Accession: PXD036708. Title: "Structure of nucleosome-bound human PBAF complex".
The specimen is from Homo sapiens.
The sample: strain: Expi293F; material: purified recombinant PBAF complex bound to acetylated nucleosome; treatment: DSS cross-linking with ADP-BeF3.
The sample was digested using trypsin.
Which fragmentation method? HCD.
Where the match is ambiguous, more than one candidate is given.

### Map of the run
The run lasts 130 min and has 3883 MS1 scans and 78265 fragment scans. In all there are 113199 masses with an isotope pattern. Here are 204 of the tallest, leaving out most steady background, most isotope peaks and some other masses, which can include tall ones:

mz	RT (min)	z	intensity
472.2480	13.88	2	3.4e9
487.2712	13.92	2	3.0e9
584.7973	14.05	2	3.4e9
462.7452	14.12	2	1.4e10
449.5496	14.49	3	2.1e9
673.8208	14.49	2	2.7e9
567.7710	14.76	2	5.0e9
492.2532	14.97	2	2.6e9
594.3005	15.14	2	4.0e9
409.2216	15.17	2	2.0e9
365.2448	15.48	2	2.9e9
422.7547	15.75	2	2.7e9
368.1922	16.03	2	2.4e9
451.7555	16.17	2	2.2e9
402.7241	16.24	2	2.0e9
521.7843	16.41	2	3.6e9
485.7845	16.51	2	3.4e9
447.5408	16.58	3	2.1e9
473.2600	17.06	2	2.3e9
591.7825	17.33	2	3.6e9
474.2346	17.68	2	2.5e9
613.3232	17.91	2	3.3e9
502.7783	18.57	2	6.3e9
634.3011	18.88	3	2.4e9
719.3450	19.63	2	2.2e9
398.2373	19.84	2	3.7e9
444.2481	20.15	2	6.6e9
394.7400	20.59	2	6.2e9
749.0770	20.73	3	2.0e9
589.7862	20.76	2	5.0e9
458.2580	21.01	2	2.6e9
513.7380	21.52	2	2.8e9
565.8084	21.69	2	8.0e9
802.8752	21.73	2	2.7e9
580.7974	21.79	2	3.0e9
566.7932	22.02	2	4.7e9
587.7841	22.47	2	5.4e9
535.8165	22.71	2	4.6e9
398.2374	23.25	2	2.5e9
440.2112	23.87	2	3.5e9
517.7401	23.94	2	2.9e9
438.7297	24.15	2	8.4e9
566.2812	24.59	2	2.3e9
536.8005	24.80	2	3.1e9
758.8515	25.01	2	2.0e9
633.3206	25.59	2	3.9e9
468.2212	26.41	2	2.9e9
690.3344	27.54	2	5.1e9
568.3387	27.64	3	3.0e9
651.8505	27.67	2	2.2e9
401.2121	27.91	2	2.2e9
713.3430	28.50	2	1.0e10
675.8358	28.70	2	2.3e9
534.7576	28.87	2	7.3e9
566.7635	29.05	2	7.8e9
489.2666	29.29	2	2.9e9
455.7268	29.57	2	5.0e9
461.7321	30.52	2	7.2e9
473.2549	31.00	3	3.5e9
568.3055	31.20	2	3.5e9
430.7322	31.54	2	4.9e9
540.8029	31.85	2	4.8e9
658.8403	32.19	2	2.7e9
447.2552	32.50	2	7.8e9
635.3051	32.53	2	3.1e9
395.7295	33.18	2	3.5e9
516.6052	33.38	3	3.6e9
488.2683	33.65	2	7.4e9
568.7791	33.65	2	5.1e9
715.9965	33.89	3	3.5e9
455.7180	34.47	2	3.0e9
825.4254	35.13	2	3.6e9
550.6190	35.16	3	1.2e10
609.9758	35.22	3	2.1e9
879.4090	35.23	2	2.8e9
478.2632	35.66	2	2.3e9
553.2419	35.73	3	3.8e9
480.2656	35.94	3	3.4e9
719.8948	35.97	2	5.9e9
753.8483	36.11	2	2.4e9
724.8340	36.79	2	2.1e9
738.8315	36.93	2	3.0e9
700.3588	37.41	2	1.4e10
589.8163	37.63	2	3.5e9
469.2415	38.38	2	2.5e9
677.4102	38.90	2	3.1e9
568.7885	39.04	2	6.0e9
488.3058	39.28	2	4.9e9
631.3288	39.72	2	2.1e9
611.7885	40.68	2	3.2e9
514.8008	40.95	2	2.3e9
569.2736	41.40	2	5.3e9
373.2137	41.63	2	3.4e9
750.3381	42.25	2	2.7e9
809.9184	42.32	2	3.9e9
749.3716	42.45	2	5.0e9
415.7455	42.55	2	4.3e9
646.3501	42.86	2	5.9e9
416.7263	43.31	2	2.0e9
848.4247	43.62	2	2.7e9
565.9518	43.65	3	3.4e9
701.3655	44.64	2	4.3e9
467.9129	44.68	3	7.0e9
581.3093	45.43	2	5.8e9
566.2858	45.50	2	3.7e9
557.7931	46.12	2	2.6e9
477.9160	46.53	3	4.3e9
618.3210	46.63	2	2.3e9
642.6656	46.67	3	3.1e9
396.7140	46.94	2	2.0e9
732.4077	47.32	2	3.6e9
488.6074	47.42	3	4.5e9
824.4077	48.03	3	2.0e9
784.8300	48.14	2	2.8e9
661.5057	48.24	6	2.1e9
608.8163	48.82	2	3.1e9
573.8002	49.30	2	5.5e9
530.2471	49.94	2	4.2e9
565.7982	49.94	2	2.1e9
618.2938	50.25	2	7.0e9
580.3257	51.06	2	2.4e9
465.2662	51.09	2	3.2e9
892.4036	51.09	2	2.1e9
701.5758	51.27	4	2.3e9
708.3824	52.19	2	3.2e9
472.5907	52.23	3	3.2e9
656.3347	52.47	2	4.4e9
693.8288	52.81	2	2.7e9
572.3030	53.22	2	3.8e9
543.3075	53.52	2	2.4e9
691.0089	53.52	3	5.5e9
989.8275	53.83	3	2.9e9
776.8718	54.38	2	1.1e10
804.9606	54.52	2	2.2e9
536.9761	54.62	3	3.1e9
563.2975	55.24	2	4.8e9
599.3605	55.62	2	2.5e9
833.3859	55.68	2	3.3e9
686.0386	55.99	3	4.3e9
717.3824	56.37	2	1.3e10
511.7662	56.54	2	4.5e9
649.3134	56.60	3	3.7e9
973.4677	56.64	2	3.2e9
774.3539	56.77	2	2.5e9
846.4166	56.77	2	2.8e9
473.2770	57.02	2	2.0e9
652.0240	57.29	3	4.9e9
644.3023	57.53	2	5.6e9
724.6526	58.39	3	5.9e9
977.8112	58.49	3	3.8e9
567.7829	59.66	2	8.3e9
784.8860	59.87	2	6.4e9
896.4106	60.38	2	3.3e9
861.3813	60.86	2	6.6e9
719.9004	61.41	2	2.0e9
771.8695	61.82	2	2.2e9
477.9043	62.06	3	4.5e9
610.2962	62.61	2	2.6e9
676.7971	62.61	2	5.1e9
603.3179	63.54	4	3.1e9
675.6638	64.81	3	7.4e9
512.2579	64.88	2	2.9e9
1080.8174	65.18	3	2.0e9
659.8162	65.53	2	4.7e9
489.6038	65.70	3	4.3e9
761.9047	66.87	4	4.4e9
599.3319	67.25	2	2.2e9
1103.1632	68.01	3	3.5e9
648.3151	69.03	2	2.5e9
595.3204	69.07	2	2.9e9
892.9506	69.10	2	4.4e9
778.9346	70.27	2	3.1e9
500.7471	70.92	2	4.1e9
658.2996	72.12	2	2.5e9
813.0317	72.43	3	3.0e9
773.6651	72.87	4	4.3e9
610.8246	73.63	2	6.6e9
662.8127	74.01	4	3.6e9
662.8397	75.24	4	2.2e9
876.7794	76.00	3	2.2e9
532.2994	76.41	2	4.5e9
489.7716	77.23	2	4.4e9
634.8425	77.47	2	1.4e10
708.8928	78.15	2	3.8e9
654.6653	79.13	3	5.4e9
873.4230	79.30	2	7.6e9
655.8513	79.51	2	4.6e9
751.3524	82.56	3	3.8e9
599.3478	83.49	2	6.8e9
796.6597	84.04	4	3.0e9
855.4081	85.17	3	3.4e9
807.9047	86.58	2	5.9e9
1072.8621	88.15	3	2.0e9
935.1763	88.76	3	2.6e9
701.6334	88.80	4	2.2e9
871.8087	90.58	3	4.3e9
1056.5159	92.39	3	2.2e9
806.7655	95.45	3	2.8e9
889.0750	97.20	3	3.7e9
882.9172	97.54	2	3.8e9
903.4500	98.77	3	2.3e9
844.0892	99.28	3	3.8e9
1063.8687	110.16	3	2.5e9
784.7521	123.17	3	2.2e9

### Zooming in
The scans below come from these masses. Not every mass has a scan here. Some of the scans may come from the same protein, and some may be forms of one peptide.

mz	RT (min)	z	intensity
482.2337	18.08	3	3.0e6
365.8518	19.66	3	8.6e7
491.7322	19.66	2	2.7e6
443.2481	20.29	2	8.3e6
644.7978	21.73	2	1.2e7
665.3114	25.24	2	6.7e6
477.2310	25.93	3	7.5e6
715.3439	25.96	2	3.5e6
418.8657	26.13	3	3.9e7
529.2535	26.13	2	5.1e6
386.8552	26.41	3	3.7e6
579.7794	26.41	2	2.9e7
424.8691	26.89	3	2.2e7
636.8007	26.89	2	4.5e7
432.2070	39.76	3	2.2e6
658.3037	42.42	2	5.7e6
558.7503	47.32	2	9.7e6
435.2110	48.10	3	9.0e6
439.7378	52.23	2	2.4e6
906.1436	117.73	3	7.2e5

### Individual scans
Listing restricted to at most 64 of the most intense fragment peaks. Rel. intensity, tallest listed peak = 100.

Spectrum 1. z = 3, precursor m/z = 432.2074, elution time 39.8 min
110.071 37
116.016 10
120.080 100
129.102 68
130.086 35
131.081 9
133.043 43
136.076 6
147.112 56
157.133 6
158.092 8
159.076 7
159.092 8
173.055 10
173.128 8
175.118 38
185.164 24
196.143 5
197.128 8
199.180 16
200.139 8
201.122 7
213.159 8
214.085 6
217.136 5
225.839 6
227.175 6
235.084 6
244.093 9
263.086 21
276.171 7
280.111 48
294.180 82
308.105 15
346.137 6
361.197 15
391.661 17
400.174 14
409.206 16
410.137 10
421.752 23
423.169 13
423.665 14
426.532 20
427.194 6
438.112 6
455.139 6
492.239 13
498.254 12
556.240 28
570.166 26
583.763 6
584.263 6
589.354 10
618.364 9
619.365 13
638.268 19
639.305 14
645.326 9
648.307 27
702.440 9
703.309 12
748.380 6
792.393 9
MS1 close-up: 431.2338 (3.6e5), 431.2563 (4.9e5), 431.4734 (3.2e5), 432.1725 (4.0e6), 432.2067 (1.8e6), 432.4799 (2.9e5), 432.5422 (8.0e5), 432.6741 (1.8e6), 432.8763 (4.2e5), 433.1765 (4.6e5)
Suggested sequence: KDGAMFFHWR - confident, 99%
From: DNA methyltransferase 1-associated protein 1 (DMAP1, Q9NPF5)
Assigned peaks: 110.071: imm(H); 120.080: imm(F); 158.092: y(1)-NH3; 159.092: imm(W); 175.118: y(1); 244.093: int(DGA); 361.197: y(2); 426.532: precursor-NH3^3; 498.254: y(3); 583.763: y(9)^2; 584.263: y(9)^2 M+1; 645.326: y(4); 792.393: y(5)

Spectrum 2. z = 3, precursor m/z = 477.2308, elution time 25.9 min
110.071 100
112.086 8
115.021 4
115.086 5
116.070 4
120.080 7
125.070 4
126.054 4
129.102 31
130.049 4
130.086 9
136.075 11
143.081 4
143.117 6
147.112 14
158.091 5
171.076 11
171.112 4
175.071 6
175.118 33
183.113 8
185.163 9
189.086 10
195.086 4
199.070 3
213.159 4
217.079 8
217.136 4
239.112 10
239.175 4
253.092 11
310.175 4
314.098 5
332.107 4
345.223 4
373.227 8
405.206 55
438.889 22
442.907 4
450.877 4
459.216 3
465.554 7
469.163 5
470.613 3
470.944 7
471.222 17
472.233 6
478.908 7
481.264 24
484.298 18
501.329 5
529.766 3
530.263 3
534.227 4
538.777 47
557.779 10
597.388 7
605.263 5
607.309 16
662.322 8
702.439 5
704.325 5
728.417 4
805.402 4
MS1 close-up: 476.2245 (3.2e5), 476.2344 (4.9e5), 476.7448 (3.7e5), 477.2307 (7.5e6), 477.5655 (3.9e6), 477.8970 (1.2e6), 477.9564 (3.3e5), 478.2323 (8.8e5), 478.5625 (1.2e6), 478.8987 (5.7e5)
Suggested sequence: N(+0.98)THDSEMLGLRR - probable, 95%
From: Isoform 7 of Protein polybromo-1 (PBRM1, Q86U86-7)
Assigned peaks: 110.071: imm(H); 112.086: imm(R-NH3); 143.117: int(LG-CO); 158.091: y(1)-NH3; 171.112: int(LG); 175.118: y(1); 189.086: a(2); 199.070: b(2)-H2O; 217.079: b(2); 239.112: int(TH); 253.092: int(HD); 314.098: int(DSE-H2O); 332.107: int(DSE); 373.227: y(6)^2; 405.206: y(10)^3; 438.889: y(11)^3; 469.163: b(4); 471.222: precursor-H2O^3; 481.264: y(8)^2; 484.298: y(4)-NH3; 501.329: y(4); 529.766: y(9)-H2O^2; 530.263: y(9)-NH3^2; 538.777: y(9)^2; 597.388: y(5)-NH3; 607.309: y(10)^2; 728.417: y(6)-NH3

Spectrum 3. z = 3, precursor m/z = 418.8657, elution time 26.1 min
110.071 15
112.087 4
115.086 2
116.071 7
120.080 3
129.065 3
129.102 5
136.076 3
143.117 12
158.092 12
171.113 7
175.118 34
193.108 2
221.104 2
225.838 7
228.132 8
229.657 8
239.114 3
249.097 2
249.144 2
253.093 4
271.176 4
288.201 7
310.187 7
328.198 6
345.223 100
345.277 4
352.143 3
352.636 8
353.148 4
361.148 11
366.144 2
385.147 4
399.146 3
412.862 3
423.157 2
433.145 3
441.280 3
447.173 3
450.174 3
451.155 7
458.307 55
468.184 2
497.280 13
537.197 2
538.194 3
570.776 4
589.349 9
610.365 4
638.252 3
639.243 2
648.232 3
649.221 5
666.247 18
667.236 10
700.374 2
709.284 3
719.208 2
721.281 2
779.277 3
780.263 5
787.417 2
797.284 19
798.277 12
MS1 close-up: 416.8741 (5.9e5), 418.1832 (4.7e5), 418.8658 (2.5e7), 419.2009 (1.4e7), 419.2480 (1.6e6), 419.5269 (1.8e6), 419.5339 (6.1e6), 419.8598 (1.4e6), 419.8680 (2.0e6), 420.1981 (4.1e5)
Suggested sequence: NTHDSE(-18.01)MLGLR - possible, 50%; alternatively NTHDS(-18.01)EMLGLR - unlikely, 25%; alternatively NTHD(-18.01)SEMLGLR - unlikely, 5%; alternatively NT(-18.01)HDSEMLGLR - unlikely, 5%
From: Isoform 7 of Protein polybromo-1 (PBRM1, Q86U86-7)
Assigned peaks, assuming the first: 110.071: imm(H); 112.087: imm(R-NH3); 143.117: int(LG-CO); 158.092: y(1)-NH3; 171.113: int(LG); 175.118: y(1); 221.104: int(TH-H2O); 229.657: y(4)^2; 239.114: int(TH); 253.093: int(HD); 271.176: y(2)-NH3; 288.201: y(2); 328.198: y(3)-NH3; 345.223: y(3); 399.146: b(7)^2; 412.862: precursor-H2O^3; 441.280: y(4)-NH3; 447.173: b(8)-NH3^2; 450.174: b(4)-H2O; 451.155: b(4)-NH3; 458.307: y(4); 468.184: b(4); 570.776: y(10)^2; 589.349: y(5); 638.252: a(6); 648.232: b(6)-H2O; 649.221: b(6)-NH3; 666.247: b(6); 700.374: y(6); 779.277: b(7)-H2O; 780.263: b(7)-NH3; 787.417: y(7); 797.284: b(7)

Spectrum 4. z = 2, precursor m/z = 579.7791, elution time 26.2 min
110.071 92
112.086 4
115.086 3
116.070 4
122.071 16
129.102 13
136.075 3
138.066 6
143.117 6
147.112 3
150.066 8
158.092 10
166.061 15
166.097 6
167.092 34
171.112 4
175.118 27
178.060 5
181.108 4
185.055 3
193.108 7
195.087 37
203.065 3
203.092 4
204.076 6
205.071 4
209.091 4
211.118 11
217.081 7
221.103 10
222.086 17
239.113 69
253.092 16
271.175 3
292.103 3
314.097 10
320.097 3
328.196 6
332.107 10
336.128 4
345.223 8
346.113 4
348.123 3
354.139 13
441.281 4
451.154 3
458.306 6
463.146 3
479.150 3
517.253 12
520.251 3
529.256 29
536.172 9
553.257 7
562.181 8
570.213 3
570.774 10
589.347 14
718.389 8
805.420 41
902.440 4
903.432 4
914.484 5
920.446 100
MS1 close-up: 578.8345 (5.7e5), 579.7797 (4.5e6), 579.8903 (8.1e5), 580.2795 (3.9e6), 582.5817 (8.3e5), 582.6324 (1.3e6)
Suggested sequence: THDSEMLGLR - confident, 99%
From: Isoform 7 of Protein polybromo-1 (PBRM1, Q86U86-7)
Assigned peaks: 110.071: imm(H); 112.086: imm(R-NH3); 143.117: int(LG-CO); 158.092: y(1)-NH3; 171.112: int(LG); 175.118: y(1); 185.055: int(DS-H2O); 203.065: int(DS); 211.118: a(2); 217.081: int(SE); 221.103: b(2)-H2O; 239.113: b(2); 253.092: int(HD); 271.175: y(2)-NH3; 314.097: int(DSE-H2O); 328.196: y(3)-NH3; 332.107: int(DSE); 336.128: b(3)-H2O; 345.223: y(3); 348.123: int(SEM); 354.139: b(3); 441.281: y(4)-NH3; 458.306: y(4); 463.146: int(DSEM); 520.251: y(9)-H2O^2; 529.256: y(9)^2; 570.213: b(5); 570.774: precursor-H2O^2; 589.347: y(5); 718.389: y(6); 805.420: y(7); 902.440: y(8)-H2O; 920.446: y(8)

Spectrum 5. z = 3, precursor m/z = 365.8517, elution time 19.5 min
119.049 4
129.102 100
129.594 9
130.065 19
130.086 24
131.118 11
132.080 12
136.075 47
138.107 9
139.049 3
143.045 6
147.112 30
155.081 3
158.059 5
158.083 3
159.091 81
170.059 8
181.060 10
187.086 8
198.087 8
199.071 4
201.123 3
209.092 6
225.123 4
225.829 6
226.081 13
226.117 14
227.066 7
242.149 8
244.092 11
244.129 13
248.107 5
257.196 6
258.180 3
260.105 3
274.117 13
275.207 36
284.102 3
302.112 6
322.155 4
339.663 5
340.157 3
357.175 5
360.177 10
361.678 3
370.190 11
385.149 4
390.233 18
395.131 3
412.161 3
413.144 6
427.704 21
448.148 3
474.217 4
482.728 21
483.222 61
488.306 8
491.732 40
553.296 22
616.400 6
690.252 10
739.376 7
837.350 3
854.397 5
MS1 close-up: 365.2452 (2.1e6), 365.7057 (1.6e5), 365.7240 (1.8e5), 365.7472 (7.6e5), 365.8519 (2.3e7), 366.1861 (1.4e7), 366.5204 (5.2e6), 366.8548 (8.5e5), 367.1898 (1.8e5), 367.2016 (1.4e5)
Suggested sequence: IQDWYDKK - confident, 99%
From: Keratin, type I cytoskeletal 9 (KRT9, P35527) (or a close relative), a common contaminant
Assigned peaks: 129.102: y(1)-H2O; 129.594: y(2)-NH3^2; 130.086: y(1)-NH3; 136.075: imm(Y); 138.107: y(2)^2; 147.112: y(1); 159.091: imm(W); 225.123: b(2)-NH3; 242.149: b(2); 244.092: int(QD); 244.129: int(DK); 257.196: y(2)-H2O; 258.180: y(2)-NH3; 274.117: int(DW-CO); 275.207: y(2); 302.112: int(DW); 357.175: b(3); 360.177: precursor-NH3^3; 361.678: y(5)-NH3^2; 370.190: y(5)^2; 390.233: y(3); 427.704: y(6)^2; 482.728: y(7)-H2O^2; 483.222: y(7)-NH3^2; 491.732: y(7)^2; 553.296: y(4); 739.376: y(5); 854.397: y(6)

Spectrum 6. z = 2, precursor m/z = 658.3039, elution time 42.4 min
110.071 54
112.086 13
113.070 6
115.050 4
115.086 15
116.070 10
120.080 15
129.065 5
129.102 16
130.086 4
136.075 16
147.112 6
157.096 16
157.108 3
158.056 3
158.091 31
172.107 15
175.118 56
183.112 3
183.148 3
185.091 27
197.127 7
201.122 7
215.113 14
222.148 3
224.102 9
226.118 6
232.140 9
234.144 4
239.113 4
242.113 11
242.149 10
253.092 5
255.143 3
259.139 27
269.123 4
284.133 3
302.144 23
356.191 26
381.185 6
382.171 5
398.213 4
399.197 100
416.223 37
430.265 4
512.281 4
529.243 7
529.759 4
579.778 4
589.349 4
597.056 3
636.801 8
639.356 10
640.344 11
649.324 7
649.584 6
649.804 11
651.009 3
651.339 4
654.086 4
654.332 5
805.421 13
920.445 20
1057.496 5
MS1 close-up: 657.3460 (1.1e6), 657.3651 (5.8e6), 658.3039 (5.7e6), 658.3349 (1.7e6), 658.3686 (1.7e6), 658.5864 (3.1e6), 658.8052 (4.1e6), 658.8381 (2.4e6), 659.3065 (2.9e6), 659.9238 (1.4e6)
Compared with scan 4, this peptide measures about 157.05 Da heavier. The peaks in common include that scan's y(1), y(5), y(7) and y(8).
Suggested sequence: (+43.01)-NTHDSEMLGLR - likely, 70%; alternatively another sequence or form - unlikely, 30%
From: Isoform 7 of Protein polybromo-1 (PBRM1, Q86U86-7), if the peptide is right
Assigned peaks: 110.071: imm(H); 112.086: imm(R-NH3); 157.108: y(1)-H2O; 158.056: b(1); 158.091: y(1)-NH3; 175.118: y(1); 579.778: y(10)^2; 589.349: y(5); 805.421: y(7); 920.445: y(8); 1057.496: y(9)

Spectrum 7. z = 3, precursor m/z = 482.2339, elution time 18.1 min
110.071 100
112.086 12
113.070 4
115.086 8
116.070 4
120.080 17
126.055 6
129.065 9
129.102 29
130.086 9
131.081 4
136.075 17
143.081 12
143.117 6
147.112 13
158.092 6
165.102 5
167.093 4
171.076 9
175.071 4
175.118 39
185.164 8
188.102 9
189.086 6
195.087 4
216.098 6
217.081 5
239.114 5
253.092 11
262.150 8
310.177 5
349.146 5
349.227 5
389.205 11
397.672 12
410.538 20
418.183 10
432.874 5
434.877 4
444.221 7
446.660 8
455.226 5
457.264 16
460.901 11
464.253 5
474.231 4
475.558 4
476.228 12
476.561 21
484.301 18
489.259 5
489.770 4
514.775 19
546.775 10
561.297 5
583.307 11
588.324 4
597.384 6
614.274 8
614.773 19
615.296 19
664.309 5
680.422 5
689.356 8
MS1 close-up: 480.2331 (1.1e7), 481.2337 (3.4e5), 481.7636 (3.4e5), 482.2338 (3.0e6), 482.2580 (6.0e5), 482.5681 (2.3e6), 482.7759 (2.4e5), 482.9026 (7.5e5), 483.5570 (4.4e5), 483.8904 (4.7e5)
Suggested sequence: NTHDSEM(+15.99)LGLRR - probable, 90%
From: Isoform 7 of Protein polybromo-1 (PBRM1, Q86U86-7)
Assigned peaks: 110.071: imm(H); 112.086: imm(R-NH3); 158.092: y(1)-NH3; 175.118: y(1); 188.102: a(2); 216.098: b(2); 410.538: y(10)^3; 444.221: y(11)^3; 457.264: y(8)-CH4SO^2; 460.901: precursor-CH4SO^3; 476.228: precursor-H2O^3; 476.561: precursor-NH3^3; 484.301: y(4)-NH3; 489.259: y(8)^2; 514.775: y(9)-CH4SO^2; 546.775: y(9)^2; 583.307: y(10)-CH4SO^2; 597.384: y(5)-NH3; 615.296: y(10)^2

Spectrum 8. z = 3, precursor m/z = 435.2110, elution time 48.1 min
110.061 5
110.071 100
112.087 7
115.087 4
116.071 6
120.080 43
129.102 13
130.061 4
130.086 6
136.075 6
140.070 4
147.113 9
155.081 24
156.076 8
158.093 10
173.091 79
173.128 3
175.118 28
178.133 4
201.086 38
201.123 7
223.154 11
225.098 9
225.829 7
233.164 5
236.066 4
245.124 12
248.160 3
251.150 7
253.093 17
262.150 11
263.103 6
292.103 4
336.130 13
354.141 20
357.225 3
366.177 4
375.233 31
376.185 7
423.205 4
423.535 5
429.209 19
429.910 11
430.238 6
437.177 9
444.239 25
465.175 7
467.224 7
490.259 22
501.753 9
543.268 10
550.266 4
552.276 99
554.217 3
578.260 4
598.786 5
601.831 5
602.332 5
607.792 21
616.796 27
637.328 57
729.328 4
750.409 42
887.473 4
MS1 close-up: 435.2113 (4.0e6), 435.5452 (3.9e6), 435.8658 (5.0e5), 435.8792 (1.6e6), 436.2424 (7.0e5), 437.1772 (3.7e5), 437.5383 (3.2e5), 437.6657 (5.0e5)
Suggested sequence: AETDHLFDLSR - confident, 99%
From: DNA methyltransferase 1-associated protein 1 (DMAP1, Q9NPF5)
Assigned peaks: 110.071: imm(H); 112.087: imm(R-NH3); 120.080: imm(F); 158.093: y(1)-NH3; 173.091: a(2); 173.128: int(LS-CO); 175.118: y(1); 201.086: b(2); 201.123: int(LS); 223.154: int(HL-CO); 225.098: int(DH-CO); 245.124: y(2)-NH3; 251.150: int(HL); 253.093: int(DH); 262.150: y(2); 263.103: int(FD); 336.130: int(TDH-H2O); 354.141: int(TDH); 357.225: y(3)-H2O; 366.177: int(DHL); 375.233: y(3); 376.185: int(LFD); 429.209: precursor-H2O^3; 444.239: y(7)^2; 467.224: int(TDHL); 490.259: y(4); 501.753: y(8)^2; 543.268: y(9)-H2O^2; 552.276: y(9)^2; 554.217: b(5); 607.792: y(10)-H2O^2; 616.796: y(10)^2; 637.328: y(5); 750.409: y(6); 887.473: y(7)

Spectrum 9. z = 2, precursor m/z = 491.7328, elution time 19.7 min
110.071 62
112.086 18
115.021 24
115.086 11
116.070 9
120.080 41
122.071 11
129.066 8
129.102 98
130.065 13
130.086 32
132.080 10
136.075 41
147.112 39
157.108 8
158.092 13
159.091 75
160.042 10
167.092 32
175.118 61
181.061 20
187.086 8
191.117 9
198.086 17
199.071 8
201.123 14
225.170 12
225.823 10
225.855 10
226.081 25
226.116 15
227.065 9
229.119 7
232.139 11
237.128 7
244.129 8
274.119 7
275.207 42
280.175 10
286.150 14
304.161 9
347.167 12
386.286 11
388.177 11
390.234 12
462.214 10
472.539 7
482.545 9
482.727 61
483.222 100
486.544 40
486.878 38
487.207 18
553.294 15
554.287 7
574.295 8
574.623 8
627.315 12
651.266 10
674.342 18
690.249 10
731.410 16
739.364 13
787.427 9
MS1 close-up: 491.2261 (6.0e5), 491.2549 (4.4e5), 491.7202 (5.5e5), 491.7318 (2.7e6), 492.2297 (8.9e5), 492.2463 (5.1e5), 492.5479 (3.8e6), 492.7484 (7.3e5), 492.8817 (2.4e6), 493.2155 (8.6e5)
Compared with scan 5, this peptide measures about 113.08 Da lighter. The two peak together, so the shorter may have broken off the longer in the ion source. Shared peaks include scan 5's y(1), y(2), y(3), y(4) and y(5).
Suggested sequence: QDWYDKK - confident, 99%
From: Keratin, type I cytoskeletal 9 (KRT9, P35527) (or a close relative), a common contaminant
Assigned peaks: 129.102: y(1)-H2O; 130.086: y(1)-NH3; 136.075: imm(Y); 147.112: y(1); 159.091: imm(W); 226.081: b(2)-H2O; 227.065: b(2)-NH3; 275.207: y(2); 390.234: y(3); 482.727: precursor-H2O^2; 483.222: precursor-NH3^2; 553.294: y(4); 690.249: b(5)-H2O; 739.364: y(5)

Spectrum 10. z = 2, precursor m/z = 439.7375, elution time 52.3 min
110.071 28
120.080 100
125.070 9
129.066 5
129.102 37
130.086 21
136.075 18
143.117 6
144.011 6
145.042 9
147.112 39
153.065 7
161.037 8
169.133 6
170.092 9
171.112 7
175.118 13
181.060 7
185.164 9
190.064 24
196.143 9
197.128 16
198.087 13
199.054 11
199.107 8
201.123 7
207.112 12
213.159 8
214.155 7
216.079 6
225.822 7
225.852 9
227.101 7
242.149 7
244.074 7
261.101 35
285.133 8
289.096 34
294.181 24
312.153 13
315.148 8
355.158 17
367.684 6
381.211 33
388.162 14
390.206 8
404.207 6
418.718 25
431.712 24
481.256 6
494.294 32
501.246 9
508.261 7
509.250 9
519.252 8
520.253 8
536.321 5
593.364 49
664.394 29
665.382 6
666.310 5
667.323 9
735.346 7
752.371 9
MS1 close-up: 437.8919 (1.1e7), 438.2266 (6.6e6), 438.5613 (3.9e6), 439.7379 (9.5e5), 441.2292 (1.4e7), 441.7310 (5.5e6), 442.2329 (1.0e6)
Suggested sequence: VIFENTR - possible, 50%; alternatively another sequence or form - possible, 50%
From: Rho GTPase-activating protein 39 (ARHGAP39, Q9C0H5), if the peptide is right
Assigned peaks: 120.080: imm(F); 175.118: y(1); 185.164: a(2); 213.159: b(2); 390.206: y(3); 501.246: y(4)-H2O; 519.252: y(4); 666.310: y(5)

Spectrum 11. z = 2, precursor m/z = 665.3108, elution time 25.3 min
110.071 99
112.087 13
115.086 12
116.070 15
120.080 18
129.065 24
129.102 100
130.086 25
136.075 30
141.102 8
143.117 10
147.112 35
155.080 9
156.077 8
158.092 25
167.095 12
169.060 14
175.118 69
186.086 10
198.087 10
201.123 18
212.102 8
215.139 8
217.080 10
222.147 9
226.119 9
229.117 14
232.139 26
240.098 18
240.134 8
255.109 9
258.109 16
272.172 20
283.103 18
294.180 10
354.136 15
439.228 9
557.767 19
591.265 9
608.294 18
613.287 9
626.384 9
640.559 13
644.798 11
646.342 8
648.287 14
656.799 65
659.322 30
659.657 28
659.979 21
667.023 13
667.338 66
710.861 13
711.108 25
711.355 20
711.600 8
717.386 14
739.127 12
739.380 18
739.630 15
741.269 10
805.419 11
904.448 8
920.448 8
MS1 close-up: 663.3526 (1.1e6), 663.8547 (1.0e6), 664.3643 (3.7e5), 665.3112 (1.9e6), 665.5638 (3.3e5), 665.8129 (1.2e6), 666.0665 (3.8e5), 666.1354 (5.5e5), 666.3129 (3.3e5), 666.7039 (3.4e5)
Against scan 4, the neutral mass is about 171.06 Da heavier. The peaks in common include that scan's y(1), y(7) and y(8). Shifted by that mass: scan 4's b(5) to 741.269 (b(6) here).
Suggested sequence: NTH(+57.02)DSEMLGLR - likely, 75%; alternatively another sequence or form - unlikely, 25%
From: Isoform 7 of Protein polybromo-1 (PBRM1, Q86U86-7), if the peptide is right
Assigned peaks: 110.071: imm(H); 112.087: imm(R-NH3); 158.092: y(1)-NH3; 175.118: y(1); 198.087: b(2)-H2O; 557.767: y(9)^2; 608.294: y(10)^2; 656.799: precursor-NH3^2; 741.269: b(6); 805.419: y(7); 920.448: y(8)

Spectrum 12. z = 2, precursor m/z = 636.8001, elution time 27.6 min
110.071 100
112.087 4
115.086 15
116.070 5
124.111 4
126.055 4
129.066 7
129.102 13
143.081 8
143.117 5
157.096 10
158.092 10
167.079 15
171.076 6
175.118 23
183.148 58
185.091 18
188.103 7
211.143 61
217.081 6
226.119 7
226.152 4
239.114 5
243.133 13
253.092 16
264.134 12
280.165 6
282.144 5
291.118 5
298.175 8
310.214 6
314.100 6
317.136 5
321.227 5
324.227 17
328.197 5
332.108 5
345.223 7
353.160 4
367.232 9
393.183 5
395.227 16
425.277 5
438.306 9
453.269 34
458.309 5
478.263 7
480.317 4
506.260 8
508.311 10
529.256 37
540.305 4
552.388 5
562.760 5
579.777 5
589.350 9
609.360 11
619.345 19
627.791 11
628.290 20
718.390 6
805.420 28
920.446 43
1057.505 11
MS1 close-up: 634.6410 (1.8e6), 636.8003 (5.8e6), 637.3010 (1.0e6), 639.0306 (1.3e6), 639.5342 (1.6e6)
Relative to scan 4, this peptide measures about 114.04 Da heavier. The peaks in common include scan 4's y(1), y(3), y(4), y(5), y(6), y(7), y(8) and y(9)^2.
Suggested sequence: NTHDSEMLGLR - confident, 99%
From: Isoform 7 of Protein polybromo-1 (PBRM1, Q86U86-7)
Assigned peaks: 110.071: imm(H); 112.087: imm(R-NH3); 158.092: y(1)-NH3; 175.118: y(1); 188.103: a(2); 328.197: y(3)-NH3; 332.108: int(DSE); 345.223: y(3); 458.309: y(4); 529.256: y(9)^2; 579.777: y(10)^2; 589.350: y(5); 627.791: precursor-H2O^2; 628.290: precursor-NH3^2; 718.390: y(6); 805.420: y(7); 920.446: y(8); 1057.505: y(9)

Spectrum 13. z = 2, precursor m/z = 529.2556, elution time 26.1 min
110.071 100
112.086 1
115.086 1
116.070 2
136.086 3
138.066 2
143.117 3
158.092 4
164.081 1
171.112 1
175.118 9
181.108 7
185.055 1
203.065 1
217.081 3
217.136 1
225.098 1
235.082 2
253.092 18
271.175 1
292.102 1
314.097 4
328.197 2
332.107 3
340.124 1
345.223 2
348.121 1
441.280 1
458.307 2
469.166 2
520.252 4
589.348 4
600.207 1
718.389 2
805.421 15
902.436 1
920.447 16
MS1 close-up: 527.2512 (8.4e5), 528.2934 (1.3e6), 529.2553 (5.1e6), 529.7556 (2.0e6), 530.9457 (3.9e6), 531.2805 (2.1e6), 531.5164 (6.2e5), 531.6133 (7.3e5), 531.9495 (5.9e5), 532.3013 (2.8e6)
Compared with scan 4, this peptide measures about 101.05 Da lighter. The peaks in common include scan 4's y(1), y(3), y(4), y(5), y(6), y(7) and y(8). Moved by the same mass: scan 4's b(3) to 253.092 (b(2) here), b(5) to 469.166 (b(4) here).
Suggested sequence: HDSEMLGLR - confident, 99%
From: Isoform 7 of Protein polybromo-1 (PBRM1, Q86U86-7)
Assigned peaks: 110.071: imm(H); 112.086: imm(R-NH3); 143.117: int(LG-CO); 158.092: y(1)-NH3; 171.112: int(LG); 175.118: y(1); 185.055: int(DS-H2O); 203.065: int(DS); 217.081: int(SE); 225.098: a(2); 235.082: b(2)-H2O; 253.092: b(2); 271.175: y(2)-NH3; 314.097: int(DSE-H2O); 328.197: y(3)-NH3; 332.107: int(DSE); 340.124: b(3); 345.223: y(3); 348.121: int(SEM); 441.280: y(4)-NH3; 458.307: y(4); 469.166: b(4); 520.252: precursor-H2O^2; 589.348: y(5); 600.207: b(5); 718.389: y(6); 805.421: y(7); 902.436: y(8)-H2O; 920.447: y(8)

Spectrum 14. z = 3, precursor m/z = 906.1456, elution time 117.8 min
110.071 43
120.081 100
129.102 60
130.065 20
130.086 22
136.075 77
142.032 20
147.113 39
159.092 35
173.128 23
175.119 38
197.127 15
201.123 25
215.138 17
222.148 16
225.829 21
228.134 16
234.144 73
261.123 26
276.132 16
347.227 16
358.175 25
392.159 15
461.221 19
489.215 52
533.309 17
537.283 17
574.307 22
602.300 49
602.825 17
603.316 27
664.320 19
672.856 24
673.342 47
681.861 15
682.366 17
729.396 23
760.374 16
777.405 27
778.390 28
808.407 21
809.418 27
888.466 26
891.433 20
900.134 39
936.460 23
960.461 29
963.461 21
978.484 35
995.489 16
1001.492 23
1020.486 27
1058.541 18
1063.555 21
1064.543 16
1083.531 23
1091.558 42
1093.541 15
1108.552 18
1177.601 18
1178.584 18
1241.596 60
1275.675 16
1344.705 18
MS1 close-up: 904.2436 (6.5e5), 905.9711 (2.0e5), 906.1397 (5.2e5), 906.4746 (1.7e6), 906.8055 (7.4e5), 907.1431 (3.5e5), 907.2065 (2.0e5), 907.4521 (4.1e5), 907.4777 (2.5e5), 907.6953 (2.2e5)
Suggested sequence: unknown

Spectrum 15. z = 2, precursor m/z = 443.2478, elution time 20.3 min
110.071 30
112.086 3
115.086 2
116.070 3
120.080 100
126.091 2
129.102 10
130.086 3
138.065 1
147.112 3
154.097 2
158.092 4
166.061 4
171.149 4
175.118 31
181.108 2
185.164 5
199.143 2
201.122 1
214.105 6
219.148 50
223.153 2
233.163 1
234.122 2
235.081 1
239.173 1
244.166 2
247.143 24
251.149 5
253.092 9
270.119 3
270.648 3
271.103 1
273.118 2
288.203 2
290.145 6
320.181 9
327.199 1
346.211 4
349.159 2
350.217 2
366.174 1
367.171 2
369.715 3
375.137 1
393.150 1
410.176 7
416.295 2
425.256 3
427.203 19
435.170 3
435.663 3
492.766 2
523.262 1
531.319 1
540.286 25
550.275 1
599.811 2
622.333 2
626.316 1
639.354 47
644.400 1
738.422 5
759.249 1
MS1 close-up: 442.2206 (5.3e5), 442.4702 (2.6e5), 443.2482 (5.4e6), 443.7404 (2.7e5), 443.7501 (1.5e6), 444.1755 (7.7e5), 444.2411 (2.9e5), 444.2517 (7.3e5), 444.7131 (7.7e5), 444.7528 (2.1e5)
Suggested sequence: FVVIHDR - confident, 99%
From: DNA methyltransferase 1-associated protein 1 (DMAP1, Q9NPF5)
Assigned peaks: 110.071: imm(H); 112.086: imm(R-NH3); 120.080: imm(F); 158.092: y(1)-NH3; 171.149: int(VV-CO); 175.118: y(1); 199.143: int(VV); 219.148: a(2); 223.153: int(IH-CO); 247.143: b(2); 251.149: int(IH); 253.092: int(HD); 270.648: y(4)^2; 273.118: y(2)-NH3; 290.145: y(2); 320.181: y(5)^2; 346.211: b(3); 350.217: int(VIH); 366.174: int(IHD); 369.715: y(6)^2; 410.176: y(3)-NH3; 427.203: y(3); 523.262: y(4)-NH3; 540.286: y(4); 622.333: y(5)-NH3; 639.354: y(5); 738.422: y(6)

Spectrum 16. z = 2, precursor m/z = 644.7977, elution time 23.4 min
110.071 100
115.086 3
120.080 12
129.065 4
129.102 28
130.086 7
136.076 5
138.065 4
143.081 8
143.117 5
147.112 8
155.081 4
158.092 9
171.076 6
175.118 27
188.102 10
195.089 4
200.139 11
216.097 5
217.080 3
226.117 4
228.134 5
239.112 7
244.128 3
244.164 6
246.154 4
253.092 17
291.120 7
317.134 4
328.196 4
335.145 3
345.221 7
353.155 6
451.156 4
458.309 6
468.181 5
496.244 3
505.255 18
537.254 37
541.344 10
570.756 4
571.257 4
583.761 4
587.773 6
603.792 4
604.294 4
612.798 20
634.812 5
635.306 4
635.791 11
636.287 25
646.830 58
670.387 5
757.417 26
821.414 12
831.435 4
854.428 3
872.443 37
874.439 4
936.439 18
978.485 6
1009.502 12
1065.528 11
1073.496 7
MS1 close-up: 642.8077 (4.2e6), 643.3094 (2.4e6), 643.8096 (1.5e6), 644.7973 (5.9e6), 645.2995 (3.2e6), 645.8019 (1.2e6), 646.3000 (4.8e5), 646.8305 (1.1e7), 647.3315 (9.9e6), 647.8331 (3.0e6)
Compared with scan 12, the neutral mass is about 16.00 Da heavier. Recurring here: that scan's y(1), y(3) and y(4). Shifted by that mass, divided by the ion's charge: scan 12's y(7) to 821.414, y(8) to 936.439, y(9) to 1073.496, y(9)^2 to 537.254, y(10)^2 to 587.773.
Suggested sequence: NTHDSEM(+15.99)LGLR - confident, 99%
From: Isoform 7 of Protein polybromo-1 (PBRM1, Q86U86-7)
Assigned peaks: 110.071: imm(H); 158.092: y(1)-NH3; 175.118: y(1); 188.102: a(2); 216.097: b(2); 217.080: int(SE); 239.112: int(TH); 253.092: int(HD); 328.196: y(3)-NH3; 335.145: b(3)-H2O; 345.221: y(3); 353.155: b(3); 451.156: b(4)-NH3; 458.309: y(4); 468.181: b(4); 505.255: y(9)-CH4SO^2; 537.254: y(9)^2; 541.344: y(5)-CH4SO; 587.773: y(10)^2; 612.798: precursor-CH4SO^2; 635.791: precursor-H2O^2; 636.287: precursor-NH3^2; 670.387: y(6)-CH4SO; 757.417: y(7)-CH4SO; 821.414: y(7); 872.443: y(8)-CH4SO; 936.439: y(8); 1009.502: y(9)-CH4SO; 1073.496: y(9)

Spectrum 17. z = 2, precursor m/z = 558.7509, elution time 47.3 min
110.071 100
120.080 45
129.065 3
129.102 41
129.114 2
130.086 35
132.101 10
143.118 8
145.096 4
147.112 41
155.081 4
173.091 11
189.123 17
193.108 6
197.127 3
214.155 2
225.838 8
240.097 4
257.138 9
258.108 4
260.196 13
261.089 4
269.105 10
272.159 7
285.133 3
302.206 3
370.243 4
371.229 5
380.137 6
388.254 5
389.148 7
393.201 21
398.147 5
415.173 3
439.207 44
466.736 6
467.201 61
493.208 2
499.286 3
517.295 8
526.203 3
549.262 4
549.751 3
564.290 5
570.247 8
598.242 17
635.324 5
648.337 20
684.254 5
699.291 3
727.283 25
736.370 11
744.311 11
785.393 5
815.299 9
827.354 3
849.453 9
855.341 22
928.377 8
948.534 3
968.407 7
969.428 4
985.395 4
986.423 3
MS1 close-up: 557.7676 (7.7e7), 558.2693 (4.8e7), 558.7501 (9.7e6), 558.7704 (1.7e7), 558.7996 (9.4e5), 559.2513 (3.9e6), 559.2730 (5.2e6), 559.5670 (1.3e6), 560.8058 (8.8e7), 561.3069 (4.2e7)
Suggested sequence: NTHDSEMLGL - unlikely, 35%; alternatively another sequence or form - likely, 65%
From: Isoform 7 of Protein polybromo-1 (PBRM1, Q86U86-7), if the peptide is right
Assigned peaks: 110.071: imm(H); 132.101: y(1); 189.123: y(2); 269.105: b(5)-H2O^2; 302.206: y(3); 493.208: b(9)^2; 549.751: precursor-H2O^2; 684.254: b(6); 815.299: b(7); 928.377: b(8); 985.395: b(9)

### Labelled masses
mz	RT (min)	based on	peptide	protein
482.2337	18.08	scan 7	NTHDSEM(+15.99)LGLRR	PBRM1
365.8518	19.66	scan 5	IQDWYDKK	KRT9 (or a close relative), a contaminant
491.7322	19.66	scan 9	QDWYDKK	KRT9 (or a close relative), a contaminant
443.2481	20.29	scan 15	FVVIHDR	DMAP1
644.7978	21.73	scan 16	NTHDSEM(+15.99)LGLR	PBRM1
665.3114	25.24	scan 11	NTH(+57.02)DSEMLGLR (uncertain)	PBRM1, if the peptide is right
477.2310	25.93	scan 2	N(+0.98)THDSEMLGLRR	PBRM1
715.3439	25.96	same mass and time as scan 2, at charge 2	N(+0.98)THDSEMLGLRR	PBRM1
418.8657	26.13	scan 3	NTHDSE(-18.01)MLGLR (site uncertain)	PBRM1
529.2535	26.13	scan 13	HDSEMLGLR	PBRM1
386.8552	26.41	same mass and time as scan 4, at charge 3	THDSEMLGLR	PBRM1
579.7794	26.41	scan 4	THDSEMLGLR	PBRM1
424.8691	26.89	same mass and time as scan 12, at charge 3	NTHDSEMLGLR	PBRM1
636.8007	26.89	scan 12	NTHDSEMLGLR	PBRM1
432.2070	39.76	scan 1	KDGAMFFHWR	DMAP1
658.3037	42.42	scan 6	(+43.01)-NTHDSEMLGLR (uncertain)	PBRM1, if the peptide is right
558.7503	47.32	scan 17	NTHDSEMLGL (only a guess)	PBRM1, if the peptide is right
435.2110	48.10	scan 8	AETDHLFDLSR	DMAP1
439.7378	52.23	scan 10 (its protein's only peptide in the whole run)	VIFENTR (only a guess)	ARHGAP39, if the peptide is right (rests on one peptide)
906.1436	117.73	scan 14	unlabelled	-

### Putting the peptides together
- Scans 1, 8 and 15: 3 peptides of DNA methyltransferase 1-associated protein 1 (DMAP1, Q9NPF5). These scans cover residues 106-115, 155-165 and 171-177 of its 467 residues.
- Scans 2, 3, 4, 7, 12, 13 and 16: 4 peptides of Isoform 7 of Protein polybromo-1 (PBRM1, Q86U86-7). These scans cover residues 515-526 of its 1597 residues. Scans 6, 11 and 17 may belong here too.
- Scans 5 and 9: 2 peptides of Keratin, type I cytoskeletal 9 (KRT9, P35527), a common contaminant. These scans cover residues 185-192 of its 623 residues.